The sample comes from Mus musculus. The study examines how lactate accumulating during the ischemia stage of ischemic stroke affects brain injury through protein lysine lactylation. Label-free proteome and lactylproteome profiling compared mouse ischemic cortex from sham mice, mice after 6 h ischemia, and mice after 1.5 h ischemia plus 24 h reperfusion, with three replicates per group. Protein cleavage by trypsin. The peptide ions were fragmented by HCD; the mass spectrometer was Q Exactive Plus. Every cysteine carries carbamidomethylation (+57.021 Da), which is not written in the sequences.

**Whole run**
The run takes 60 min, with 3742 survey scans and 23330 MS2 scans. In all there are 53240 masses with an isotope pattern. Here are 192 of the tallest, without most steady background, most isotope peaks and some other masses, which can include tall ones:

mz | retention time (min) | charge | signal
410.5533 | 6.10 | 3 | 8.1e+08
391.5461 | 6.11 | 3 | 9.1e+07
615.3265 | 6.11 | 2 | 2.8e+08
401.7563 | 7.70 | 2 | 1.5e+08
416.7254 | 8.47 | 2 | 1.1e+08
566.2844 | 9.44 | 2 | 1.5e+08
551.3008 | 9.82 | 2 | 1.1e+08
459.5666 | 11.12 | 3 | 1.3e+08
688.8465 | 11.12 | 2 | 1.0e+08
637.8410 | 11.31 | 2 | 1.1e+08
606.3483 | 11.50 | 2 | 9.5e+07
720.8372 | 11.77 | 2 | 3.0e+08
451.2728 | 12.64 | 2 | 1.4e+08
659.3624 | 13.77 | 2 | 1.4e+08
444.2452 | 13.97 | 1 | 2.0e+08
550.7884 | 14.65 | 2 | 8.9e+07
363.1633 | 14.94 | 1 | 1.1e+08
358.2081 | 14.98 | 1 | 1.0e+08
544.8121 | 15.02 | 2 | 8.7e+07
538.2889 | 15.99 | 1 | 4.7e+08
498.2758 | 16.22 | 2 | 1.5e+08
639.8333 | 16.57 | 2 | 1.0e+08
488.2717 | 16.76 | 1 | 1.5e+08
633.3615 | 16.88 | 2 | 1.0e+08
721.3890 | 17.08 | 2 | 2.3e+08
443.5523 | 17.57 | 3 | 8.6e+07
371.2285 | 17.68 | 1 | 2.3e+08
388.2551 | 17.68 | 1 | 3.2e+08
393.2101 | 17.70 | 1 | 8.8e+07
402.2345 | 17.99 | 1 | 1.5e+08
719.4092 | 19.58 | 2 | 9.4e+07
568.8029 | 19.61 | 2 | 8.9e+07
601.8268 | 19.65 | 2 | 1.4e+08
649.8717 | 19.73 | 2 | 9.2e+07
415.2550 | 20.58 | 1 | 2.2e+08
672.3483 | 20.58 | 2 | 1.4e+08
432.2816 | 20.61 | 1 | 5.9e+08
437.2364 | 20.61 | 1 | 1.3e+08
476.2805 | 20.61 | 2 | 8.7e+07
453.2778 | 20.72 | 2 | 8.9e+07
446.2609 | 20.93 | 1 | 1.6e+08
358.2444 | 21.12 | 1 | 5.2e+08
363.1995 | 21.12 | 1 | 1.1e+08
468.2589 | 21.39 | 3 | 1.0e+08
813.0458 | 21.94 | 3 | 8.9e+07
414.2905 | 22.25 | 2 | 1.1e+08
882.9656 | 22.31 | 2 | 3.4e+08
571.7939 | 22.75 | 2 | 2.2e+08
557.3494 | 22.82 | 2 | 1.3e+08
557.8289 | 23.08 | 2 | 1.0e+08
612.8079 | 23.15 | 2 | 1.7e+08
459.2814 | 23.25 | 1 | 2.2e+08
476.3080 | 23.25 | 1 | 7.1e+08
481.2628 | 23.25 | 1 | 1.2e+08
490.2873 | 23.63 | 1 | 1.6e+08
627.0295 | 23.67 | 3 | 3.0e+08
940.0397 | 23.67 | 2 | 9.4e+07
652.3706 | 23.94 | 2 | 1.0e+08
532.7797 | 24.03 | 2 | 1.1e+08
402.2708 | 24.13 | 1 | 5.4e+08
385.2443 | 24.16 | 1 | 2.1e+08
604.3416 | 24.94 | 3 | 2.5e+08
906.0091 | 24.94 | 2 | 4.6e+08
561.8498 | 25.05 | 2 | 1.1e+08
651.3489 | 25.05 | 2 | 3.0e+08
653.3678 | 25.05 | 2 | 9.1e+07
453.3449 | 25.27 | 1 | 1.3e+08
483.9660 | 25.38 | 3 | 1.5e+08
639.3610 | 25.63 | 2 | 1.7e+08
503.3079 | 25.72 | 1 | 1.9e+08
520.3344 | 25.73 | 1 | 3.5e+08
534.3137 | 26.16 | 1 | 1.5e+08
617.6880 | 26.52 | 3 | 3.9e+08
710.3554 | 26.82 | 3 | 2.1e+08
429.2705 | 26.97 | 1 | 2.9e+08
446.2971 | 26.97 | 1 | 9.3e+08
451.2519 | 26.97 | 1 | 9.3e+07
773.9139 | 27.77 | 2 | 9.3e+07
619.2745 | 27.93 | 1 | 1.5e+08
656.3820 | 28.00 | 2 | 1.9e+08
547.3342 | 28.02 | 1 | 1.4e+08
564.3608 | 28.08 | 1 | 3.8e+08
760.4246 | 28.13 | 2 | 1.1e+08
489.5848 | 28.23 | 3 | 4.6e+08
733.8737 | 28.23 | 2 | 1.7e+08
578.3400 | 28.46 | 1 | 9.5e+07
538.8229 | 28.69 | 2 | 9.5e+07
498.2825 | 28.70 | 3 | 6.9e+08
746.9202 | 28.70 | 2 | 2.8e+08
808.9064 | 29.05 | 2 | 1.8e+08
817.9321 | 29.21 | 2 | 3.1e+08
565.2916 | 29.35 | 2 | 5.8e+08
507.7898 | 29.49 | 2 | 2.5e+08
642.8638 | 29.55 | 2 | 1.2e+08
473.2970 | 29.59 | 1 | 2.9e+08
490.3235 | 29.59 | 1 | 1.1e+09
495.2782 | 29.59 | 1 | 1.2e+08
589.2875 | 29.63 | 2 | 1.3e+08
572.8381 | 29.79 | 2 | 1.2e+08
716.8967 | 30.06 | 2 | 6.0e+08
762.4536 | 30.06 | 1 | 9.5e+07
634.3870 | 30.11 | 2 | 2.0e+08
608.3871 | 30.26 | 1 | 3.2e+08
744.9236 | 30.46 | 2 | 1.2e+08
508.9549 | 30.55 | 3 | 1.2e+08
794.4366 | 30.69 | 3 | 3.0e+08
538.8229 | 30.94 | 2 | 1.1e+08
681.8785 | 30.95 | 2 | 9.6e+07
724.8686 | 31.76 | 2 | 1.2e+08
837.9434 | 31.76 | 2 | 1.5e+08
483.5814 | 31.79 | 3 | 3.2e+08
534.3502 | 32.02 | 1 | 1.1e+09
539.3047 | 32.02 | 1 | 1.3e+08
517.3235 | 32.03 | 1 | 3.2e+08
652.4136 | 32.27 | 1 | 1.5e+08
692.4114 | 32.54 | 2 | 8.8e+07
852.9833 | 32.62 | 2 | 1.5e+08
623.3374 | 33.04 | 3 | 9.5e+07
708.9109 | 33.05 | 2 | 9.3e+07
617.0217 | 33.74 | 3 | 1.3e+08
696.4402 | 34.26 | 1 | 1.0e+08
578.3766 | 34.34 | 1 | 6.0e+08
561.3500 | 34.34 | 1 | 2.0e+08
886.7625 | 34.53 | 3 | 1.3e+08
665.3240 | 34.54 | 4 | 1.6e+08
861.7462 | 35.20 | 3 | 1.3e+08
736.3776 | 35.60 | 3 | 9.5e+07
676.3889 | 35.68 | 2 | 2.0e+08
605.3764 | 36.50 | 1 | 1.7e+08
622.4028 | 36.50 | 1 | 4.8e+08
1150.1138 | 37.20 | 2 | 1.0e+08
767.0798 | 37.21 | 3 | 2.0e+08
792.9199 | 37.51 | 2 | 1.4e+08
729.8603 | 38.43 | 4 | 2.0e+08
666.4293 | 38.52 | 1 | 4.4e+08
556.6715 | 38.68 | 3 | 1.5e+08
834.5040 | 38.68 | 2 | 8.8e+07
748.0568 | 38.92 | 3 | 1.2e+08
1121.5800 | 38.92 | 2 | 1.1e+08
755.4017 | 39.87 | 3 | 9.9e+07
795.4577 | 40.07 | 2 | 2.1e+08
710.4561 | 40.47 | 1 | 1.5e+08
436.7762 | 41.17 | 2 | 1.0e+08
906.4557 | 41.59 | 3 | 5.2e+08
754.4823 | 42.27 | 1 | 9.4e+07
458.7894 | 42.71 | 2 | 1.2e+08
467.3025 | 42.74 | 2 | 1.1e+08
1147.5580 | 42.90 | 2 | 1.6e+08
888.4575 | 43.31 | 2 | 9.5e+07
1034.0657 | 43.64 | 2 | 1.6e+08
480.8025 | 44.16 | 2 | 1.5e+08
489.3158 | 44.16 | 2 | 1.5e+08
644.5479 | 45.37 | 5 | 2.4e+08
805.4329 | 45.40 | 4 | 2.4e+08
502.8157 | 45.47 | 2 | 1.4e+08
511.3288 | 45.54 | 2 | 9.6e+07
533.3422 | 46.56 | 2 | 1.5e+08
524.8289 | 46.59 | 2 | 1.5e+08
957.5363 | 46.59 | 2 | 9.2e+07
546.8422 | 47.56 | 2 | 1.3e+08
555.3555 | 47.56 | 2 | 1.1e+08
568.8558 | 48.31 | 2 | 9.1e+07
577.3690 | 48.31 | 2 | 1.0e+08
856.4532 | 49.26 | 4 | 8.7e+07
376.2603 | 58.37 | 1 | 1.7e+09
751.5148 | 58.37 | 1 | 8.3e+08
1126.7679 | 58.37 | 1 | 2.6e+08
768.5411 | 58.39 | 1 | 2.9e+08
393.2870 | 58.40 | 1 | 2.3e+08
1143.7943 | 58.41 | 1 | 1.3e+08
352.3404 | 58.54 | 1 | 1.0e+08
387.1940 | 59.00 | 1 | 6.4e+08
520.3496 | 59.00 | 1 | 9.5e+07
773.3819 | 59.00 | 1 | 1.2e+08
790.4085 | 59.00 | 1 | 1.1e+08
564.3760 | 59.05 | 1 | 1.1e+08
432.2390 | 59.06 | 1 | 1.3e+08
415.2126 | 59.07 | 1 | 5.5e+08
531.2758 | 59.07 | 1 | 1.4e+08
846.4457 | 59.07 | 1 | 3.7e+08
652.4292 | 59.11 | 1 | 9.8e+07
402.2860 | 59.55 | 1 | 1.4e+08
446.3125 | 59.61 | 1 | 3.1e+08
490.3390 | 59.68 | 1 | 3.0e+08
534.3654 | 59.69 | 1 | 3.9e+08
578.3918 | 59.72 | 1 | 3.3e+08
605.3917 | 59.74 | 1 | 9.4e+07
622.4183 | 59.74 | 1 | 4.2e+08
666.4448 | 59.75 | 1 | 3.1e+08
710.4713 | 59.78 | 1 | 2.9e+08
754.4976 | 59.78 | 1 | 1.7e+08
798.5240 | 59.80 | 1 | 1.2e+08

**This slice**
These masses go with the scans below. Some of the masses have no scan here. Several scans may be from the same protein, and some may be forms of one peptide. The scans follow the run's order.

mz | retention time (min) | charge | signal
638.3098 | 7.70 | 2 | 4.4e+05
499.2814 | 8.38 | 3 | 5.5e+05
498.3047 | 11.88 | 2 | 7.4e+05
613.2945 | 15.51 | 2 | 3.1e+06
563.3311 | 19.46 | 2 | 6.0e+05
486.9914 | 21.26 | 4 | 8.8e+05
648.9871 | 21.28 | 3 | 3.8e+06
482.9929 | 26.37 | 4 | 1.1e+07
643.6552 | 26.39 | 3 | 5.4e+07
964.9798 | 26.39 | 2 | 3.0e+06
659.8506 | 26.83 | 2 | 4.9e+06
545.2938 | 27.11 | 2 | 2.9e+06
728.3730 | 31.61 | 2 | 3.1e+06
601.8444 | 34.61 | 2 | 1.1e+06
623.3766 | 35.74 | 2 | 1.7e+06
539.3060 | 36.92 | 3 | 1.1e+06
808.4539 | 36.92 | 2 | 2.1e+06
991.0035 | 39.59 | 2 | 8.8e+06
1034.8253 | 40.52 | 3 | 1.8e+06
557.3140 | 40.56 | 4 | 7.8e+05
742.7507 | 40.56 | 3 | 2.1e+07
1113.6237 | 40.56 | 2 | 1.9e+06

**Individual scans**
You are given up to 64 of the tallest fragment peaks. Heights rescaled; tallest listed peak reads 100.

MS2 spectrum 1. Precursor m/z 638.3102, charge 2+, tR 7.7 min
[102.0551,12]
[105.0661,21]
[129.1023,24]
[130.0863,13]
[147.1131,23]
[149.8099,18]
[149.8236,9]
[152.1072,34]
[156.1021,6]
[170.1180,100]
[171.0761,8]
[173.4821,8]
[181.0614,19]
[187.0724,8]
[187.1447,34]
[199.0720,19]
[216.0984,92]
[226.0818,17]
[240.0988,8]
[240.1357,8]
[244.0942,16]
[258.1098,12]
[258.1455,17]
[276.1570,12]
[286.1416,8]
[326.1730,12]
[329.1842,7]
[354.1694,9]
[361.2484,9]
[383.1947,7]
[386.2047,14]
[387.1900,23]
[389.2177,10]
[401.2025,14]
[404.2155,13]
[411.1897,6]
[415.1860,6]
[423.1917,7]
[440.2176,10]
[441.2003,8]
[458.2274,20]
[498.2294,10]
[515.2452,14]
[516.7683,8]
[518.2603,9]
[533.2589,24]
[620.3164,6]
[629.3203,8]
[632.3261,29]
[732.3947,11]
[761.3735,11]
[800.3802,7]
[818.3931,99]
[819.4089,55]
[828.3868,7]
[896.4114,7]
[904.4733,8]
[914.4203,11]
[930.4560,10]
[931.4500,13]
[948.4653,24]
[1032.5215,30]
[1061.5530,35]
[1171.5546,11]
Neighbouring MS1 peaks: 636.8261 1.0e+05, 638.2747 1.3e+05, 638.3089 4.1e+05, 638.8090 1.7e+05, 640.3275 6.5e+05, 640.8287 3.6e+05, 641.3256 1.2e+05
Proposed peptides:
* NEK(+86.04)GEVEQEK | highly likely
Protein: Plasma membrane calcium-transporting ATPase 4 (Atp2b4, Q6Q477)
Fragment ions:
102.0551  imm. E
129.1023  y1-H2O+
130.0863  y1-NH3+
147.1131  y1+
187.0724  internal GE
216.0984  a2+
226.0818  b2-H2O+
240.0988  internal EQ-H2O
244.0942  b2+
258.1098  internal EQ
258.1455  y2-H2O+
276.1570  y2+
286.1416  internal GEV
383.1947  internal EK(+86.04)G-H2O
386.2047  y3-H2O+
387.1900  y3-NH3+
401.2025  internal EK(+86.04)G
404.2155  y3+
415.1860  internal GEVE
440.2176  b3-H2O+
441.2003  b3-NH3+
458.2274  b3+
498.2294  b4-NH3+
515.2452  b4+
516.7683  y8++
533.2589  y4+
632.3261  y5+
761.3735  y6+
800.3802  y7-H2O+
818.3931  y7+
1032.5215  y8+

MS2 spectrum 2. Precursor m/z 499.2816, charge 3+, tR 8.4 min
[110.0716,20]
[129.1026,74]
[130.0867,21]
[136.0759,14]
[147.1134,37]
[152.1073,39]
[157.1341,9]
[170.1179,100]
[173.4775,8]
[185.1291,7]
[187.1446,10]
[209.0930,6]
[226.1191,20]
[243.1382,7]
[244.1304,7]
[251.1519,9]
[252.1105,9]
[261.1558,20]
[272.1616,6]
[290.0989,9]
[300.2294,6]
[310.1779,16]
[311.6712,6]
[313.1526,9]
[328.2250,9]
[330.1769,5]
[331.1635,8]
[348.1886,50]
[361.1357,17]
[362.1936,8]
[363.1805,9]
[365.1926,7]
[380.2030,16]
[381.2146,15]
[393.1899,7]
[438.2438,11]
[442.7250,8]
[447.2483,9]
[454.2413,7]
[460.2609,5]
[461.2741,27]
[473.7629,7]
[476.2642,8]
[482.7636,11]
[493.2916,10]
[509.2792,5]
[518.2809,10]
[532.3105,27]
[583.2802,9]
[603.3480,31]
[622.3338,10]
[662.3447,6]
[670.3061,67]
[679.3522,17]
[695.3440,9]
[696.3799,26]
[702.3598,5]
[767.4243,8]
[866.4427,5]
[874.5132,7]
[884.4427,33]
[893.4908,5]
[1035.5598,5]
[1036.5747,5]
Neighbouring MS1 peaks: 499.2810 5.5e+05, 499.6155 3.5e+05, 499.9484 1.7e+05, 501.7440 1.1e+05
Proposed peptides:
* KNHLEGK(+86.04)AAISNK | highly likely
Protein: Bifunctional phosphoribosylaminoimidazole carboxylase/phosphoribosylaminoimidazole succinocarboxamide synthetase (Paics, Q9DCL9)
Fragment ions:
110.0716  imm. H
129.1026  y1-H2O+
130.0867  y1-NH3+
147.1134  y1+
157.1341  internal AI-CO
185.1291  internal AI
226.1191  b2-NH3+
244.1304  y2-NH3+
251.1519  internal HL
252.1105  internal NH
261.1558  y2+
272.1616  internal GK(+86.04)
311.6712  b5++
330.1769  y3-H2O+
331.1635  y3-NH3+
348.1886  y3+
362.1936  b3-H2O+
363.1805  b3-NH3+
365.1926  internal NHL
380.2030  b3+
438.2438  b7-H2O++
447.2483  b7++
461.2741  y4+
473.7629  b8-H2O++
476.2642  b4-NH3+
482.7636  b8++
493.2916  b4+
509.2792  b9-H2O++
518.2809  b9++
532.3105  y5+
603.3480  y6+
622.3338  b5+
679.3522  b6+
874.5132  y8+
893.4908  b7+
1035.5598  b9+

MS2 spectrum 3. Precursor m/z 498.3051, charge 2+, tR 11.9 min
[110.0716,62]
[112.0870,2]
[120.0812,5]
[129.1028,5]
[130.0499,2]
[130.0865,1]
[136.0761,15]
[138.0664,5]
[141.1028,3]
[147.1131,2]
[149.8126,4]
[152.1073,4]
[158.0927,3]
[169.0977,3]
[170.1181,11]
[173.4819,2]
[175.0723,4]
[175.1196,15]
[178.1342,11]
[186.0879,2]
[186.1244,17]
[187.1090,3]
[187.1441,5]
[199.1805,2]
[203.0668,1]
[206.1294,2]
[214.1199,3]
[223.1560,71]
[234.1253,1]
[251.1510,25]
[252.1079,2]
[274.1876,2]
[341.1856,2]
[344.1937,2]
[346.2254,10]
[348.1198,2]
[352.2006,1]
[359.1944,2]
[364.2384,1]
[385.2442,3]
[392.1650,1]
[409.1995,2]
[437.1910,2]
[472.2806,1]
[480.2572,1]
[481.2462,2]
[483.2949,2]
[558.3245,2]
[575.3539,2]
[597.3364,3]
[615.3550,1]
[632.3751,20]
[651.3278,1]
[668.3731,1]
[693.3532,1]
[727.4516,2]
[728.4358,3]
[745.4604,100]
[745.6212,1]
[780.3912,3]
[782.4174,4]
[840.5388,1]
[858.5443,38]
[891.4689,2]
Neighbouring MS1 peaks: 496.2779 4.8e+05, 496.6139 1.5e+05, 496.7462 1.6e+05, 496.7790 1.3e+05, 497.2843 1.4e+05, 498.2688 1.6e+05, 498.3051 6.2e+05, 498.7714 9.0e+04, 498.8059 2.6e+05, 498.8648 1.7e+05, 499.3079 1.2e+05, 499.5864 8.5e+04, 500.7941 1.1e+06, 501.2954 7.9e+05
Proposed peptides:
* HILGK(+86.04)SVR | highly likely
Protein: E3 ubiquitin-protein ligase HUWE1 (Huwe1, Q7TMY8)
Fragment ions:
110.0716  imm. H
112.0870  imm. R-NH3
158.0927  y1-NH3+
169.0977  internal SV-H2O
175.1196  y1+
187.1090  internal SV
223.1560  a2+
251.1510  b2+
274.1876  y2+
341.1856  internal GK(+86.04)S-H2O
344.1937  y3-NH3+
346.2254  b3-H2O+
359.1944  internal GK(+86.04)S
364.2384  b3+
385.2442  internal LGK(+86.04)
472.2806  internal LGK(+86.04)S
558.3245  y4-NH3+
575.3539  y4+
615.3550  y5-NH3+
632.3751  y5+
727.4516  y6-H2O+
728.4358  y6-NH3+
745.4604  y6+
840.5388  y7-H2O+
858.5443  y7+

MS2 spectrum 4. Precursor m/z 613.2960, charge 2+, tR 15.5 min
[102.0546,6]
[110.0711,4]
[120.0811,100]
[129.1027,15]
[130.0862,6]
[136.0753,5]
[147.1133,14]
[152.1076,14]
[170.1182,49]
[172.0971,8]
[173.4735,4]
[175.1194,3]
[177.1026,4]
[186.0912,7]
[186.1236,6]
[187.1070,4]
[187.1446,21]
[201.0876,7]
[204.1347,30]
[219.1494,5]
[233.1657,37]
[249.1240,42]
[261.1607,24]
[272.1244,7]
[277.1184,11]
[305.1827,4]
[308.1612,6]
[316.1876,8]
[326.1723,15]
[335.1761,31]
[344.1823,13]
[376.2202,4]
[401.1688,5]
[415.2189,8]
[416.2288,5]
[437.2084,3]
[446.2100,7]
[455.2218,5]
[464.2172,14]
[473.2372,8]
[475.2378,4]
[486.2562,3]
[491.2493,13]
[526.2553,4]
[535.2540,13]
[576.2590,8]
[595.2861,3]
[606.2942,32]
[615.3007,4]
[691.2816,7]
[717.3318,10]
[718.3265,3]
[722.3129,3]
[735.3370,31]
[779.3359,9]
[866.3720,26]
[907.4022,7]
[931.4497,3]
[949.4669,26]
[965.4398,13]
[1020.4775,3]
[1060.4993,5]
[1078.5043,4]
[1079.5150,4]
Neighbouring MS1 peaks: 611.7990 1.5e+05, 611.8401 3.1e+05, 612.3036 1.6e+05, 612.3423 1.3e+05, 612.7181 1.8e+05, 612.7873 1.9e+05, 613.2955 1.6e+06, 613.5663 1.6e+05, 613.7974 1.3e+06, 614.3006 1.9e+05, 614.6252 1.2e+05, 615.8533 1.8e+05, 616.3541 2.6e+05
Proposed peptides:
* LFVSGACDASAK | highly likely
Protein: Guanine nucleotide-binding protein G(I)/G(S)/G(T) subunit beta-1 (Gnb1, P62874)
Fragment ions:
120.0811  imm. F
129.1027  y1-H2O+
130.0862  y1-NH3+
147.1133  y1+
233.1657  a2+
261.1607  b2+
305.1827  y3+
376.2202  y4+
473.2372  y5-H2O+
491.2493  y5+
722.3129  y7+
779.3359  y8+
866.3720  y9+
965.4398  y10+

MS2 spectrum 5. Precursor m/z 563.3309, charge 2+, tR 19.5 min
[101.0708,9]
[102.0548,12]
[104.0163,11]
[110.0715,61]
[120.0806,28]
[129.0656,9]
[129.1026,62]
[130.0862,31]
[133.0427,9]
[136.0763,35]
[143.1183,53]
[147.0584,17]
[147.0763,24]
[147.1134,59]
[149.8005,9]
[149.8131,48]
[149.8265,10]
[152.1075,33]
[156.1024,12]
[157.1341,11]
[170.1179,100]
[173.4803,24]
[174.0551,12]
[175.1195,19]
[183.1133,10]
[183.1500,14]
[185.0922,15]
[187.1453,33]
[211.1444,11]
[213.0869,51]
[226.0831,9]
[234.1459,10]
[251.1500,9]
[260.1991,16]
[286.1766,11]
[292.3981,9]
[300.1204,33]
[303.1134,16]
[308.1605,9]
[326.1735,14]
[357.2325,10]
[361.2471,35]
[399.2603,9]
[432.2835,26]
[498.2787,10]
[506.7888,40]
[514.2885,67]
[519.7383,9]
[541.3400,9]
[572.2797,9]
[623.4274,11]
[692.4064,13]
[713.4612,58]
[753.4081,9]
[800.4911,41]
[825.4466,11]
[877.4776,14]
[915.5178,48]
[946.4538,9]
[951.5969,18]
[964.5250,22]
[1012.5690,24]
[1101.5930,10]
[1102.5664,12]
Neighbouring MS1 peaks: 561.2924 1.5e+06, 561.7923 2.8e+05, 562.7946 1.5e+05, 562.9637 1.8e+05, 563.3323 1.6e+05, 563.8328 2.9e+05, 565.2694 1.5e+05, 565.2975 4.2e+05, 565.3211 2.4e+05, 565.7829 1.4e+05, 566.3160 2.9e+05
Proposed peptides:
* LPDSPALAK(+86.04)K | highly likely
Protein: Stromal interaction molecule 1 (Stim1, P70302)
Fragment ions:
129.1026  y1-H2O+
130.0862  y1-NH3+
147.1134  y1+
183.1500  a2+
211.1444  b2+
300.1204  internal PDS
308.1605  b3-H2O+
326.1735  b3+
357.2325  y6++
361.2471  y2+
399.2603  internal LAK(+86.04)
432.2835  y3+
498.2787  y9-NH3++
506.7888  y9++
713.4612  y6+
800.4911  y7+
915.5178  y8+
1012.5690  y9+

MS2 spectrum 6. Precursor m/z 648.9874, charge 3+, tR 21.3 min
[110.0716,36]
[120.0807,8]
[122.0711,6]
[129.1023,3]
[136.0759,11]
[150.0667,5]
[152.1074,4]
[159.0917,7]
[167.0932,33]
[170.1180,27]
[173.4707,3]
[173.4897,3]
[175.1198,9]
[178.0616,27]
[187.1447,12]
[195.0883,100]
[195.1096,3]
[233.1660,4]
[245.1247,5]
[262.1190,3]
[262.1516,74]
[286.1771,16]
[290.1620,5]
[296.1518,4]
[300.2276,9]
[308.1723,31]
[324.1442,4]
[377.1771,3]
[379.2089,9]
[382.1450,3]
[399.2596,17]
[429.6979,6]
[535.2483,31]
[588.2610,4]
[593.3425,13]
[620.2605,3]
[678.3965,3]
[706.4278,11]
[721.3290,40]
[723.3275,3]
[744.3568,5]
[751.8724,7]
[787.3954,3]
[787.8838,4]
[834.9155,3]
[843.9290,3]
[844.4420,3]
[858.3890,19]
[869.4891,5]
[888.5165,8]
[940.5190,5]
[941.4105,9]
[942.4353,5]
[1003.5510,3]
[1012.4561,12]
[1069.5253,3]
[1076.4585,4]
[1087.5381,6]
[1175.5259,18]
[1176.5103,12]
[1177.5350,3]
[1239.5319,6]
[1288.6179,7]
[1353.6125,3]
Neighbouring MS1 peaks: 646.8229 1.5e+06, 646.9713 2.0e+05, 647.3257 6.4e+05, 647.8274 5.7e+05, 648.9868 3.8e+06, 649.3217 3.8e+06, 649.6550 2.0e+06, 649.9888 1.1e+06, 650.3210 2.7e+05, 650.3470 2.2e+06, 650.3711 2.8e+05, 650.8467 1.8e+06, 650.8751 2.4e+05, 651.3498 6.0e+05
Proposed peptides:
* GHLAK(+86.04)IYAM(+15.99)HWGTDSR | highly likely
Protein: Guanine nucleotide-binding protein G(I)/G(S)/G(T) subunit beta-1 (Gnb1, P62874) (or a close relative)
Fragment ions:
110.0716  imm. H
136.0759  imm. Y
159.0917  imm. W
167.0932  a2+
175.1198  y1+
195.0883  b2+
245.1247  y2-NH3+
262.1516  y2+
286.1771  internal AK(+86.04)
290.1620  b3-H2O+
296.1518  internal HW-CO
308.1723  b3+
324.1442  internal HW
377.1771  y3+
379.2089  b4+
382.1450  internal YAM(+15.99)
399.2596  internal LAK(+86.04)
429.6979  y7++
535.2483  y5+
593.3425  b5+
620.2605  y10++
706.4278  b6+
721.3290  y6+
858.3890  y7+
869.4891  b7+
940.5190  b8+
1012.4561  y9-CH4SO+
1076.4585  y9+
1175.5259  y10-CH4SO+
1239.5319  y10+
1288.6179  y11-CH4SO+

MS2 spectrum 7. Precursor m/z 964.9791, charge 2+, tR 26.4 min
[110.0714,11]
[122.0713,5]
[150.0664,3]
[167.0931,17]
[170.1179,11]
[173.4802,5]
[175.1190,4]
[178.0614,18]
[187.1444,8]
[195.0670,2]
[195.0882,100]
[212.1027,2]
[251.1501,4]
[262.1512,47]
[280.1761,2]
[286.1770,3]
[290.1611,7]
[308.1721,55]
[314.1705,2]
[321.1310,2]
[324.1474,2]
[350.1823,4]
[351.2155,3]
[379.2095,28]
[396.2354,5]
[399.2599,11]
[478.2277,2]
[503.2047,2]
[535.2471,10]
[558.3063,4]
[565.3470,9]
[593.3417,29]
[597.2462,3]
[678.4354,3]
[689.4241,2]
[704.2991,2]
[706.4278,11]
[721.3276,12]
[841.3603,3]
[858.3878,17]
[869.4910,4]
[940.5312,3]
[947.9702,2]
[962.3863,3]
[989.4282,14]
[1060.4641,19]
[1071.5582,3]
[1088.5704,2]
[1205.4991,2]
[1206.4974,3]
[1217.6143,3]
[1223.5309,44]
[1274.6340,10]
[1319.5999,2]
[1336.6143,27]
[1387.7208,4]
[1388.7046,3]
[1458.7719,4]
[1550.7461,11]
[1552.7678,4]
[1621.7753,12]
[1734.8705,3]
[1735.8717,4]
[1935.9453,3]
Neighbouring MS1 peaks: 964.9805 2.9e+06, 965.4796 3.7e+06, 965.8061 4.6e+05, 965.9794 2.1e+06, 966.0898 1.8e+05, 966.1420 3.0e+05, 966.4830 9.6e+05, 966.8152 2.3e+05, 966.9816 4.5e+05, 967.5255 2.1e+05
Relative to scan 6, this peptide measures about 16.00 Da lighter. Shared peaks include scan 6's b6+, b7+, b8+, y1+, y2+, y5+, y6+ and y7+. Shifted by that mass: that scan's y9+ to 1060.4641, y10+ to 1223.5309.
Proposed peptides:
* GHLAK(+86.04)IYAMHWGTDSR | highly likely
Protein: Guanine nucleotide-binding protein G(I)/G(S)/G(T) subunit beta-1 (Gnb1, P62874) (or a close relative)
Fragment ions:
110.0714  imm. H
167.0931  a2+
175.1190  y1+
195.0882  b2+
251.1501  internal HL
262.1512  y2+
280.1761  a3+
286.1770  internal AK(+86.04)
290.1611  b3-H2O+
308.1721  b3+
324.1474  internal HW
351.2155  a4+
379.2095  b4+
399.2599  internal LAK(+86.04)
478.2277  y4+
503.2047  internal YAMH
535.2471  y5+
565.3470  a5+
593.3417  b5+
678.4354  a6+
704.2991  y6-NH3+
706.4278  b6+
721.3276  y6+
841.3603  y7-NH3+
858.3878  y7+
869.4910  b7+
940.5312  b8+
989.4282  y8+
1060.4641  y9+
1071.5582  b9+
1206.4974  y10-NH3+
1223.5309  y10+
1336.6143  y11+
1550.7461  y12+
1552.7678  b13+
1621.7753  y13+
1734.8705  y14+
1735.8717  y14+ iso1

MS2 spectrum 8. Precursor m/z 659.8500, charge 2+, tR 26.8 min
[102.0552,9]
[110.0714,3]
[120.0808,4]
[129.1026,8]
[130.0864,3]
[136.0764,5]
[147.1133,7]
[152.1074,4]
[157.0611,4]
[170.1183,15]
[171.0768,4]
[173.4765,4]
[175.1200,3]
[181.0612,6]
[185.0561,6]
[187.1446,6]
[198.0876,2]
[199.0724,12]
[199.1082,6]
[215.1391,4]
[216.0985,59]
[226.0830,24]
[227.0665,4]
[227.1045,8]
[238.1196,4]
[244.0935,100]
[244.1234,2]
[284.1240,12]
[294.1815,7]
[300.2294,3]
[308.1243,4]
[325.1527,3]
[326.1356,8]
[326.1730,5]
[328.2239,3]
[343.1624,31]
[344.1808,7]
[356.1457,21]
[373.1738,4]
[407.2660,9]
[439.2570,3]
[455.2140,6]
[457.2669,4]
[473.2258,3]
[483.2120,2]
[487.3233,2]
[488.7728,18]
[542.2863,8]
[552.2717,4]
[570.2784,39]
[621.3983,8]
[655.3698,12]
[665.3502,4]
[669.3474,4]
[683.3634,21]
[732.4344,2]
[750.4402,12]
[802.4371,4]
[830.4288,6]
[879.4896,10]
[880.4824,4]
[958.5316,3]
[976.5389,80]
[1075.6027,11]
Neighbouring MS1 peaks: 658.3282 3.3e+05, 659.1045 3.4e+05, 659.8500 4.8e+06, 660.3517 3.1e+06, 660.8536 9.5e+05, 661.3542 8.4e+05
Proposed peptides:
* NEVPEEK(+86.04)LFK | highly likely
Protein: Plasma membrane calcium-transporting ATPase 4 (Atp2b4, Q6Q477)
Fragment ions:
102.0552  imm. E
120.0808  imm. F
129.1026  y1-H2O+
130.0864  y1-NH3+
147.1133  y1+
199.1082  internal PE-CO
216.0985  a2+
226.0830  b2-H2O+
227.0665  b2-NH3+
227.1045  internal PE
244.0935  b2+
294.1815  y2+
300.2294  internal K(+86.04)L-CO
325.1527  b3-H2O+
326.1356  b3-NH3+
326.1730  internal EVP
328.2239  internal K(+86.04)L
343.1624  b3+
344.1808  internal EK(+86.04)
356.1457  internal PEE
407.2660  y3+
439.2570  internal EK(+86.04)L-H2O
455.2140  internal EVPE
457.2669  internal EK(+86.04)L
473.2258  internal EEK(+86.04)
488.7728  y7++
570.2784  internal PEEK(+86.04)
621.3983  y4+
683.3634  internal PEEK(+86.04)L
732.4344  y5-H2O+
750.4402  y5+
830.4288  internal PEEK(+86.04)LF
879.4896  y6+
958.5316  y7-H2O+
976.5389  y7+
1075.6027  y8+

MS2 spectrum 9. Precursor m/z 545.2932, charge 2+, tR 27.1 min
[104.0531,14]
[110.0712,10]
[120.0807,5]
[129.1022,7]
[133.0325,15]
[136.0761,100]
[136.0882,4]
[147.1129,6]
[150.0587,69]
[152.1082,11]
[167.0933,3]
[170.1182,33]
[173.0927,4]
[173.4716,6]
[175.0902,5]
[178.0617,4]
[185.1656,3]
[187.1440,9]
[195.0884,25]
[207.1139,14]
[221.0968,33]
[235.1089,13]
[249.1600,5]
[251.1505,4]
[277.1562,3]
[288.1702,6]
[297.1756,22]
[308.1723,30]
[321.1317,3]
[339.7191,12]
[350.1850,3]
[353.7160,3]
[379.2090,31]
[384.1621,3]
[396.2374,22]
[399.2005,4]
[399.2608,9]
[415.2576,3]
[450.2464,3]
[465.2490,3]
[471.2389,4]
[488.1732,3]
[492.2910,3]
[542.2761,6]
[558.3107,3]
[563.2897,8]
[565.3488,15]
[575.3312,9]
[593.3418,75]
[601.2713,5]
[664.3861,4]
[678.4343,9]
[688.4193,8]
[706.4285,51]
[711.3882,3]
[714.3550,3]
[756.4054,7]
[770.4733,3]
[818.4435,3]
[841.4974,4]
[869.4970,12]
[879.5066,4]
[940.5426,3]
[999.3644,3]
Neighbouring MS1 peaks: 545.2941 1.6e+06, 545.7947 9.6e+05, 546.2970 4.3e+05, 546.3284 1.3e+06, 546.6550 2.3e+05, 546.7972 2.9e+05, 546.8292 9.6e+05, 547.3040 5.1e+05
Against scan 7, this peptide measures about 839.37 Da lighter. The peaks in common include that scan's b2+, b3+, b4+, b5+, b6+, b7+ and b8+. Shifted by that mass: scan 7's y8+ to 150.0587 (y1+ here), y9+ to 221.0968 (y2+ here), y10+ to 384.1621 (y3+ here), y12+ to 711.3882 (y5+ here).
Proposed peptides:
* GHLAK(+86.04)IYAM | highly likely
Protein: Guanine nucleotide-binding protein G(I)/G(S)/G(T) subunit beta-1 (Gnb1, P62874) (or a close relative)
Fragment ions:
104.0531  imm. M
110.0712  imm. H
136.0761  imm. Y
150.0587  y1+
167.0933  a2+
195.0884  b2+
207.1139  internal YA-CO
221.0968  y2+
235.1089  internal YA
249.1600  internal IY-CO
251.1505  internal HL
277.1562  internal IY
288.1702  b5-H2O++
297.1756  b5++
308.1723  b3+
353.7160  b6++
379.2090  b4+
384.1621  y3+
399.2608  internal LAK(+86.04)
565.3488  a5+
575.3312  b5-H2O+
593.3418  b5+
678.4343  a6+
688.4193  b6-H2O+
706.4285  b6+
711.3882  y5+
841.4974  a7+
869.4970  b7+
940.5426  b8+

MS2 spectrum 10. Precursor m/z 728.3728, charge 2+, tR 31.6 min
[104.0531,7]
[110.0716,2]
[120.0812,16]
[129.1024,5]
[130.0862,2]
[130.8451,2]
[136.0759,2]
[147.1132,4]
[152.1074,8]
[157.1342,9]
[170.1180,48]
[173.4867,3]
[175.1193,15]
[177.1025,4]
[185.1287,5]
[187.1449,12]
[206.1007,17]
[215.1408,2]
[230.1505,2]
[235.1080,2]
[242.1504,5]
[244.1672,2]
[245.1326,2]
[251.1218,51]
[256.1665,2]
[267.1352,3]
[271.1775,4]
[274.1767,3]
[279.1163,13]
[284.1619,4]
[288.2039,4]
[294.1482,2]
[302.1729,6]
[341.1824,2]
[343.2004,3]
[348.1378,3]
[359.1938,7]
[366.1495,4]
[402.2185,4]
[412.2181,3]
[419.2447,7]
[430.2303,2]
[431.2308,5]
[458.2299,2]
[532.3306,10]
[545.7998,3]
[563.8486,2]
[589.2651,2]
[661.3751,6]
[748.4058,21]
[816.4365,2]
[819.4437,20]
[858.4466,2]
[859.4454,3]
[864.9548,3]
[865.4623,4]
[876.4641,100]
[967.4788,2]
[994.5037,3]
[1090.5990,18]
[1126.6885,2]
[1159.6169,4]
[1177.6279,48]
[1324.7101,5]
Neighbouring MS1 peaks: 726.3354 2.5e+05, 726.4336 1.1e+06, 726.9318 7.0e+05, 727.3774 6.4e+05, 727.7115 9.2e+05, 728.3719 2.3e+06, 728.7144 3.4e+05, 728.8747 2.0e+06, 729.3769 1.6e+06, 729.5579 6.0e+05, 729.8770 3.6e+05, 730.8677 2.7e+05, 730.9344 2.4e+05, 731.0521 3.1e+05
Proposed peptides:
* MFSK(+86.04)GASEIMLR | highly likely
Protein: Plasma membrane calcium-transporting ATPase 4 (Atp2b4, Q6Q477)
Fragment ions:
104.0531  imm. M
120.0812  imm. F
175.1193  y1+
235.1080  internal FS
245.1326  internal IM
251.1218  a2+
271.1775  y2-NH3+
274.1767  internal SK(+86.04)-CO
279.1163  b2+
284.1619  internal SK(+86.04)-H2O
288.2039  y2+
302.1729  internal SK(+86.04)
341.1824  internal SK(+86.04)G-H2O
343.2004  internal K(+86.04)GA
348.1378  b3-H2O+
359.1938  internal SK(+86.04)G
366.1495  b3+
402.2185  y3-NH3+
419.2447  y3+
430.2303  internal SK(+86.04)GA
532.3306  y4+
545.7998  y9++
661.3751  y5+
748.4058  y6+
819.4437  y7+
858.4466  y8-H2O+
859.4454  y8-NH3+
876.4641  y8+
1090.5990  y9+
1159.6169  y10-H2O+
1177.6279  y10+
1324.7101  y11+

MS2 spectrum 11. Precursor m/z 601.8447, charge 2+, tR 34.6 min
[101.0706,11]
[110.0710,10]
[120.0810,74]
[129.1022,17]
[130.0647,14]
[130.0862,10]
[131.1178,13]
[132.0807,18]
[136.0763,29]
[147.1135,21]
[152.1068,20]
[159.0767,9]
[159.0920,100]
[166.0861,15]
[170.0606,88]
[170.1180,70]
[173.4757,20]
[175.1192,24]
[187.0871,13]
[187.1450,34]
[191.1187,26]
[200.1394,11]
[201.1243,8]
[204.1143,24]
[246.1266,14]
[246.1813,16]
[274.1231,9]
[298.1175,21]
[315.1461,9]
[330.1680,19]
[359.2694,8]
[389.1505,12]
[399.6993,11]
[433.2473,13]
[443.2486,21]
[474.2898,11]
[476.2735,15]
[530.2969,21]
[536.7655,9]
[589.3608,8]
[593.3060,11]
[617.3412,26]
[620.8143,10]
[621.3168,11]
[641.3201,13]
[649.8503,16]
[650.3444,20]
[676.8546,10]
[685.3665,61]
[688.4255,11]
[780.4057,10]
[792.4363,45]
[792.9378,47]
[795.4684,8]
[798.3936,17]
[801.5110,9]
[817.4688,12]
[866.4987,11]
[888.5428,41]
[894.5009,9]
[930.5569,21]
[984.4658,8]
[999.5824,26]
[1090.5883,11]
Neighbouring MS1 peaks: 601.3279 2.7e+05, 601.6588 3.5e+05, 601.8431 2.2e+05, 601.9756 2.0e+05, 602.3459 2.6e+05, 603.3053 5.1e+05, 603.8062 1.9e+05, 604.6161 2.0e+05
Proposed peptides:
* WQSLK(+86.04)DLVK | highly likely
Protein: Heterogeneous nuclear ribonucleoprotein M (Hnrnpm, Q9D0E1)
Fragment ions:
101.0706  imm. Q
129.1022  y1-H2O+
130.0862  y1-NH3+
147.1135  y1+
159.0920  imm. W
246.1813  y2+
298.1175  b2-NH3+
315.1461  b2+
359.2694  y3+
443.2486  internal LK(+86.04)D
474.2898  y4+
688.4255  y5+
801.5110  y6+
888.5428  y7+
999.5824  y8-NH3+

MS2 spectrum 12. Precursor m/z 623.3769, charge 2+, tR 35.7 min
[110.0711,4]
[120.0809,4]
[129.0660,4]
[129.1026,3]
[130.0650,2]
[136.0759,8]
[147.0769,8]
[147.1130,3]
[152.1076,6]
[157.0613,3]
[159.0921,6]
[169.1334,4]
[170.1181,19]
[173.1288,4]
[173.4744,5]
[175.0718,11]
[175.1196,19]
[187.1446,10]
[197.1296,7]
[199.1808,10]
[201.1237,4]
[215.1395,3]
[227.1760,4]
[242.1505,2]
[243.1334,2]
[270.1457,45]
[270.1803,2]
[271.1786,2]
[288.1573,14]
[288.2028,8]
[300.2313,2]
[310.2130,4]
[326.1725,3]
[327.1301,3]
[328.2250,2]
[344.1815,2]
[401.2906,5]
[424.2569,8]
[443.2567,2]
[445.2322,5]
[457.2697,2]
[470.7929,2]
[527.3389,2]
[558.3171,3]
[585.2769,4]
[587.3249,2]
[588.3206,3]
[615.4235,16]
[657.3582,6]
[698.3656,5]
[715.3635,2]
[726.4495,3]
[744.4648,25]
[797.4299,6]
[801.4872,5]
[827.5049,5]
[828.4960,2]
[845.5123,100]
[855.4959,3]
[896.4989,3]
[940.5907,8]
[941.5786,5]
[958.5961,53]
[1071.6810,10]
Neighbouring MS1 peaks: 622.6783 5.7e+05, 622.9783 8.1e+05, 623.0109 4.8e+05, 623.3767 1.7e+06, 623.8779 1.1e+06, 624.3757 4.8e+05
Proposed peptides:
* SSLLTEK(+86.04)LLR | highly likely
Protein: E3 ubiquitin-protein ligase HUWE1 (Huwe1, Q7TMY8)
Fragment ions:
147.0769  a2+
157.0613  b2-H2O+
173.1288  internal SL-CO
175.0718  b2+
175.1196  y1+
187.1446  internal LT-CO
197.1296  internal LT-H2O
199.1808  internal LL-CO
201.1237  internal SL
215.1395  internal LT
227.1760  internal LL
270.1457  b3-H2O+
271.1786  y2-NH3+
288.1573  b3+
288.2028  y2+
300.2313  internal K(+86.04)L-CO
326.1725  internal EK(+86.04)-H2O
328.2250  internal K(+86.04)L
344.1815  internal EK(+86.04)
401.2906  y3+
445.2322  internal TEK(+86.04)
457.2697  internal EK(+86.04)L
470.7929  y7-H2O++
527.3389  y8-H2O++
558.3171  internal LTEK(+86.04)
615.4235  y4+
726.4495  y5-H2O+
744.4648  y5+
827.5049  y6-H2O+
845.5123  y6+
940.5907  y7-H2O+
941.5786  y7-NH3+
958.5961  y7+
1071.6810  y8+

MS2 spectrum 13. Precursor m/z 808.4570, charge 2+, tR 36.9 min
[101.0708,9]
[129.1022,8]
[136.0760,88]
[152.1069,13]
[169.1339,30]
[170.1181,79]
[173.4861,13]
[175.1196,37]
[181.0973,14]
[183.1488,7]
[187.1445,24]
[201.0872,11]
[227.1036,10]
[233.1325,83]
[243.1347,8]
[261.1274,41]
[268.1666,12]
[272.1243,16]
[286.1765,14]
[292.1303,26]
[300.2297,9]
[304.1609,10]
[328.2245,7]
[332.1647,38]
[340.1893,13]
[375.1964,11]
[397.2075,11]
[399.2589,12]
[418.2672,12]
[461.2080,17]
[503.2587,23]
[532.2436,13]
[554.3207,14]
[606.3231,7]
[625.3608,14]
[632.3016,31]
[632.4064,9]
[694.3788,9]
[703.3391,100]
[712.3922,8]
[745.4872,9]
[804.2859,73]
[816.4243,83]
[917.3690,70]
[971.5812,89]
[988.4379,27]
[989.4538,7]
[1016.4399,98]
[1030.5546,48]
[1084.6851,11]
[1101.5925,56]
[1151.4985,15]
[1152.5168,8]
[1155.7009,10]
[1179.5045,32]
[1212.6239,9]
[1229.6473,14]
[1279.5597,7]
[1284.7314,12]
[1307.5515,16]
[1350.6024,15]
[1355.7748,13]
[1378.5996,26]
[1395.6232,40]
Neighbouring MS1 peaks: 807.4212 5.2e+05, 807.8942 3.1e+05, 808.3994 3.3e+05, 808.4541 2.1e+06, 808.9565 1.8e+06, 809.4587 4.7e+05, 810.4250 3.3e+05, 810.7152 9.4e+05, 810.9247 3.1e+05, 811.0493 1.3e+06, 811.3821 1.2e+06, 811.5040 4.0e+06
Proposed peptides:
* M(+15.99)IAEAIPELK(+86.04)ASIK | highly likely
* M(+15.99)IAEAIPELKASIK(+86.04) | less likely
Protein: Malate dehydrogenase, mitochondrial (Mdh2, P08249)
Fragment ions, assuming the first:
129.1022  y1-H2O+
233.1325  a2+
261.1274  b2+
268.1666  b3-CH4SO+
272.1243  internal AEA
332.1647  b3+
340.1893  internal IPE
397.2075  b4-CH4SO+
399.2589  internal LK(+86.04)A
418.2672  y4+
461.2080  b4+
532.2436  b5+
554.3207  internal PELK(+86.04)
625.3608  internal PELK(+86.04)A
632.4064  y5+
712.3922  internal PELK(+86.04)AS
745.4872  y6+
971.5812  y8+
1155.7009  y10+
1355.7748  y12+

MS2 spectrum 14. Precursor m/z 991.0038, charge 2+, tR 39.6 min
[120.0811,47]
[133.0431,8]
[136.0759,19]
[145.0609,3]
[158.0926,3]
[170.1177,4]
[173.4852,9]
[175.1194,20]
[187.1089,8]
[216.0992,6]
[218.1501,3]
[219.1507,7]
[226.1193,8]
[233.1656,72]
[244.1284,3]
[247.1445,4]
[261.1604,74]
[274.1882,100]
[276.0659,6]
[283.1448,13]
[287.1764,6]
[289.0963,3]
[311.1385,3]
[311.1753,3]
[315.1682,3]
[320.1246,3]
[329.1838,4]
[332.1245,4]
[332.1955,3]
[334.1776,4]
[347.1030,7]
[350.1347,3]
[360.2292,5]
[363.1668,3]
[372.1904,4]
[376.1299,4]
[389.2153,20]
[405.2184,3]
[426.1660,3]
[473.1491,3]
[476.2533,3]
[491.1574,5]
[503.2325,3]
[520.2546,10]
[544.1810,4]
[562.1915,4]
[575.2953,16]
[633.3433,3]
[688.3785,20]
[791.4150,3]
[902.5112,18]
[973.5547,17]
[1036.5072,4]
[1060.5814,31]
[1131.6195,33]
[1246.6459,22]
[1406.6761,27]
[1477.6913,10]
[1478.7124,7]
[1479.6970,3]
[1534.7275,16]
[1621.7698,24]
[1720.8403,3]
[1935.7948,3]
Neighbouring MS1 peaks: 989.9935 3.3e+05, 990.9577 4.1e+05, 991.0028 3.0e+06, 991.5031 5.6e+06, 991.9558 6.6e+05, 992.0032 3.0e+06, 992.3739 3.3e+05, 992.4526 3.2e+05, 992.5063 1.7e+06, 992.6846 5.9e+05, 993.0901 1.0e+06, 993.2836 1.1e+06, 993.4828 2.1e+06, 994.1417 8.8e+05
Relative to scan 4, the neutral mass is about 755.42 Da heavier. Recurring here: scan 4's b2+. Moved by the same mass: that scan's y1+ to 902.5112 (y6+ here), y3+ to 1060.5814 (y8+ here), y4+ to 1131.6195 (y9+ here), y5+ to 1246.6459 (y10+ here), y8+ to 1534.7275 (y13+ here).
Proposed peptides:
* LFVSGACDASAK(+86.04)LWDVR | highly likely
Protein: Guanine nucleotide-binding protein G(I)/G(S)/G(T) subunit beta-1 (Gnb1, P62874)
Fragment ions:
120.0811  imm. F
133.0431  imm. C(cam)
145.0609  internal SG
158.0926  y1-NH3+
175.1194  y1+
187.1089  internal VS
216.0992  internal SGA
219.1507  internal FV-CO
226.1193  internal VSG-H2O
233.1656  a2+
244.1284  internal VSG
247.1445  internal FV
261.1604  b2+
274.1882  y2+
276.0659  internal CD
289.0963  internal GAC
315.1682  internal VSGA
334.1776  internal FVS
347.1030  internal ACD
360.2292  b3+
372.1904  y3-NH3+
376.1299  internal SGAC
389.2153  y3+
575.2953  y4+
688.3785  y5+
902.5112  y6+
973.5547  y7+
1060.5814  y8+
1131.6195  y9+
1246.6459  y10+
1534.7275  y13+
1621.7698  y14+
1720.8403  y15+

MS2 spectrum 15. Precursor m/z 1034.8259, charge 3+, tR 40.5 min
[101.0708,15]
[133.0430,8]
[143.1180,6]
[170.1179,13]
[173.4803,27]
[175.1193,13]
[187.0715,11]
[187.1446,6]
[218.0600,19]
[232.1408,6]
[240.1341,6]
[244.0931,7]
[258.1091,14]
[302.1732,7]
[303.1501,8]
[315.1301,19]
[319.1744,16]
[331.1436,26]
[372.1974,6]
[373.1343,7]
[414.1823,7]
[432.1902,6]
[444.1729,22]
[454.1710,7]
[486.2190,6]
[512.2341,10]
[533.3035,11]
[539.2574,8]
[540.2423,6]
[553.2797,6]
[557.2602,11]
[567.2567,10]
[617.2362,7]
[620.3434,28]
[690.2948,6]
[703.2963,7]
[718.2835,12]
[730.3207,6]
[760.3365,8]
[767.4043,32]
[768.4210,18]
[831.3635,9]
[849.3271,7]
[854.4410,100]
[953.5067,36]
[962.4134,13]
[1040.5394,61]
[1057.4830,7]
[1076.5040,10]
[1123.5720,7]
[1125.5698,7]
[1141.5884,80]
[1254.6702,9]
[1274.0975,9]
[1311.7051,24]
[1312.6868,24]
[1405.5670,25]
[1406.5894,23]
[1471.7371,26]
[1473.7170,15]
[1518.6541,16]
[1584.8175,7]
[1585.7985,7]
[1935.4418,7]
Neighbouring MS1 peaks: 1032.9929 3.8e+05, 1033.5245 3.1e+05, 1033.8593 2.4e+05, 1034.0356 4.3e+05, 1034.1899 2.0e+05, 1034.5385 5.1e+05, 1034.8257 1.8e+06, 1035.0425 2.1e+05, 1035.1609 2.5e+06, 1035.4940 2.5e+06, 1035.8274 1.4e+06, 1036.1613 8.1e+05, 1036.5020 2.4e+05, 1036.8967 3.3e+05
Proposed peptides:
* ADQELMTYSHDNIICGITSVSFSK(+86.04)SGR | highly likely
Protein: Guanine nucleotide-binding protein G(I)/G(S)/G(T) subunit beta-1 (Gnb1, P62874)
Fragment ions:
101.0708  imm. Q
133.0430  imm. C(cam)
175.1193  y1+
187.0715  b2+
218.0600  internal CG
232.1408  y2+
244.0931  internal DQ
258.1091  internal QE
302.1732  internal SK(+86.04)
315.1301  b3+
319.1744  y3+
331.1436  internal ICG
373.1343  internal DQE
432.1902  internal CGIT
444.1729  b4+
454.1710  internal SHDN
486.2190  internal DQEL
533.3035  y4+
557.2602  b5+
620.3434  y5+
703.2963  b12++
767.4043  y6+
854.4410  y7+
953.5067  y8+
1040.5394  y9+
1123.5720  y10-H2O+
1141.5884  y10+
1254.6702  y11+
1311.7051  y12+
1405.5670  b12+
1471.7371  y13+
1518.6541  b13+
1584.8175  y14+

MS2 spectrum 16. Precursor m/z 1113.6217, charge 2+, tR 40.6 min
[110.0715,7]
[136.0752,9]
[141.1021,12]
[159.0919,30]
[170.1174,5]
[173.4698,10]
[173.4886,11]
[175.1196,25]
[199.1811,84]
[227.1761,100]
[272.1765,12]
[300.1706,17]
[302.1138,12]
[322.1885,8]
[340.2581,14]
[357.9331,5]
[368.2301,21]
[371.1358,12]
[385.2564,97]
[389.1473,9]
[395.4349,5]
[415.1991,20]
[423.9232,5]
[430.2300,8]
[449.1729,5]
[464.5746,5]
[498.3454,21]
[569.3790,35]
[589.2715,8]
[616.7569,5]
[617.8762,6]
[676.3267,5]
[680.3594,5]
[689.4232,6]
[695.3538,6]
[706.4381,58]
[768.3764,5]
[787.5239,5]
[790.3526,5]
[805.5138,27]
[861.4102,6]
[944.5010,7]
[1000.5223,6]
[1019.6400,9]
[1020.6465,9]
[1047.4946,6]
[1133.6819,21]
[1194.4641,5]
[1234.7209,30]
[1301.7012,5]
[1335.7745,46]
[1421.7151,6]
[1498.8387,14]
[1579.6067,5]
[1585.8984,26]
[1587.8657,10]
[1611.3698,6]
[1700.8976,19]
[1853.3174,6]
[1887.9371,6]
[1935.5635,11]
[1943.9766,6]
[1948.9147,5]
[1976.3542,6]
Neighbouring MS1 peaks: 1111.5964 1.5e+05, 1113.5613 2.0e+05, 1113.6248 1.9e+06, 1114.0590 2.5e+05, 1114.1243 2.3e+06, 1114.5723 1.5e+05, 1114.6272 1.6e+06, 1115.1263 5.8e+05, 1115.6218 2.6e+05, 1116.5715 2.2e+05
Proposed peptides:
* LIIWDSYTTNK(+86.04)VHAIPLR | highly likely
Protein: Guanine nucleotide-binding protein G(I)/G(S)/G(T) subunit beta-1 (Gnb1, P62874) (or a close relative)
Fragment ions:
110.0715  imm. H
136.0752  imm. Y
159.0919  imm. W
175.1196  y1+
199.1811  a2+
227.1761  b2+
272.1765  internal IW-CO
300.1706  internal IW
302.1138  internal WD
322.1885  internal HAI
340.2581  b3+
368.2301  y3-NH3+
371.1358  internal WDS-H2O
385.2564  y3+
389.1473  internal WDS
415.1991  internal IWD
430.2300  internal TNK(+86.04)
498.3454  y4+
569.3790  y5+
617.8762  y10++
706.4381  y6+
805.5138  y7+
1000.5223  y16++
1019.6400  y8+
1020.6465  y8+ iso1
1133.6819  y9+
1234.7209  y10+
1335.7745  y11+
1421.7151  b11+
1498.8387  y12+
1585.8984  y13+
1700.8976  y14+

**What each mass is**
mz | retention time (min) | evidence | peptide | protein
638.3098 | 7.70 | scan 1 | NEK(+86.04)GEVEQEK | Atp2b4
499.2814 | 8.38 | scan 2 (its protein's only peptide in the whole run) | KNHLEGK(+86.04)AAISNK | Paics (rests on one peptide)
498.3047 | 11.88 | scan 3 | HILGK(+86.04)SVR | Huwe1
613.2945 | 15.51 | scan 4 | LFVSGACDASAK | Gnb1
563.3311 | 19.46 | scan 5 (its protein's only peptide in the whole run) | LPDSPALAK(+86.04)K | Stim1 (rests on one peptide)
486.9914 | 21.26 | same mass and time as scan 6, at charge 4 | GHLAK(+86.04)IYAM(+15.99)HWGTDSR | Gnb1 (or a close relative)
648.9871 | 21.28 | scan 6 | GHLAK(+86.04)IYAM(+15.99)HWGTDSR | Gnb1 (or a close relative)
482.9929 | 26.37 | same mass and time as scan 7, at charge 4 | GHLAK(+86.04)IYAMHWGTDSR | Gnb1 (or a close relative)
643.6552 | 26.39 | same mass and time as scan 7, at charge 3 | GHLAK(+86.04)IYAMHWGTDSR | Gnb1 (or a close relative)
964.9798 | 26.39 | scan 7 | GHLAK(+86.04)IYAMHWGTDSR | Gnb1 (or a close relative)
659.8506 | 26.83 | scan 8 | NEVPEEK(+86.04)LFK | Atp2b4
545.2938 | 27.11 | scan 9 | GHLAK(+86.04)IYAM | Gnb1 (or a close relative)
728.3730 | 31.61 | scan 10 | MFSK(+86.04)GASEIMLR | Atp2b4
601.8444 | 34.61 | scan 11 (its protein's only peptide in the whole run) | WQSLK(+86.04)DLVK | Hnrnpm (rests on one peptide)
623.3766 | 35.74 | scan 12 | SSLLTEK(+86.04)LLR | Huwe1
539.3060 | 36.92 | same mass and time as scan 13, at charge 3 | M(+15.99)IAEAIPELK(+86.04)ASIK (site uncertain) | Mdh2
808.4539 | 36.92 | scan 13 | M(+15.99)IAEAIPELK(+86.04)ASIK (site uncertain) | Mdh2
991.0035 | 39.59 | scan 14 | LFVSGACDASAK(+86.04)LWDVR | Gnb1
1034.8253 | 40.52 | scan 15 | ADQELMTYSHDNIICGITSVSFSK(+86.04)SGR | Gnb1
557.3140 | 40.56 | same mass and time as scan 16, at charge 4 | LIIWDSYTTNK(+86.04)VHAIPLR | Gnb1 (or a close relative)
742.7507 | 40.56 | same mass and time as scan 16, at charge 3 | LIIWDSYTTNK(+86.04)VHAIPLR | Gnb1 (or a close relative)
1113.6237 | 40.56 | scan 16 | LIIWDSYTTNK(+86.04)VHAIPLR | Gnb1 (or a close relative)

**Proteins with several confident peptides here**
- Scans 1, 8 and 10: 3 peptides of Plasma membrane calcium-transporting ATPase 4 (Atp2b4, Q6Q477). These scans cover residues 556-565, 589-600 and 734-743 of its 1205 residues.
- Scans 3 and 12: 2 peptides of E3 ubiquitin-protein ligase HUWE1 (Huwe1, Q7TMY8). These scans cover residues 3447-3456 and 4138-4145 of its 4377 residues.
- Scans 4, 6, 7, 9, 14, 15 and 16: 6 peptides of Guanine nucleotide-binding protein G(I)/G(S)/G(T) subunit beta-1 (Gnb1, P62874). These scans cover residues 53-68, 79-96, 198-214 and 257-283 of its 340 residues. 3 of the peptides could also come from a close relative.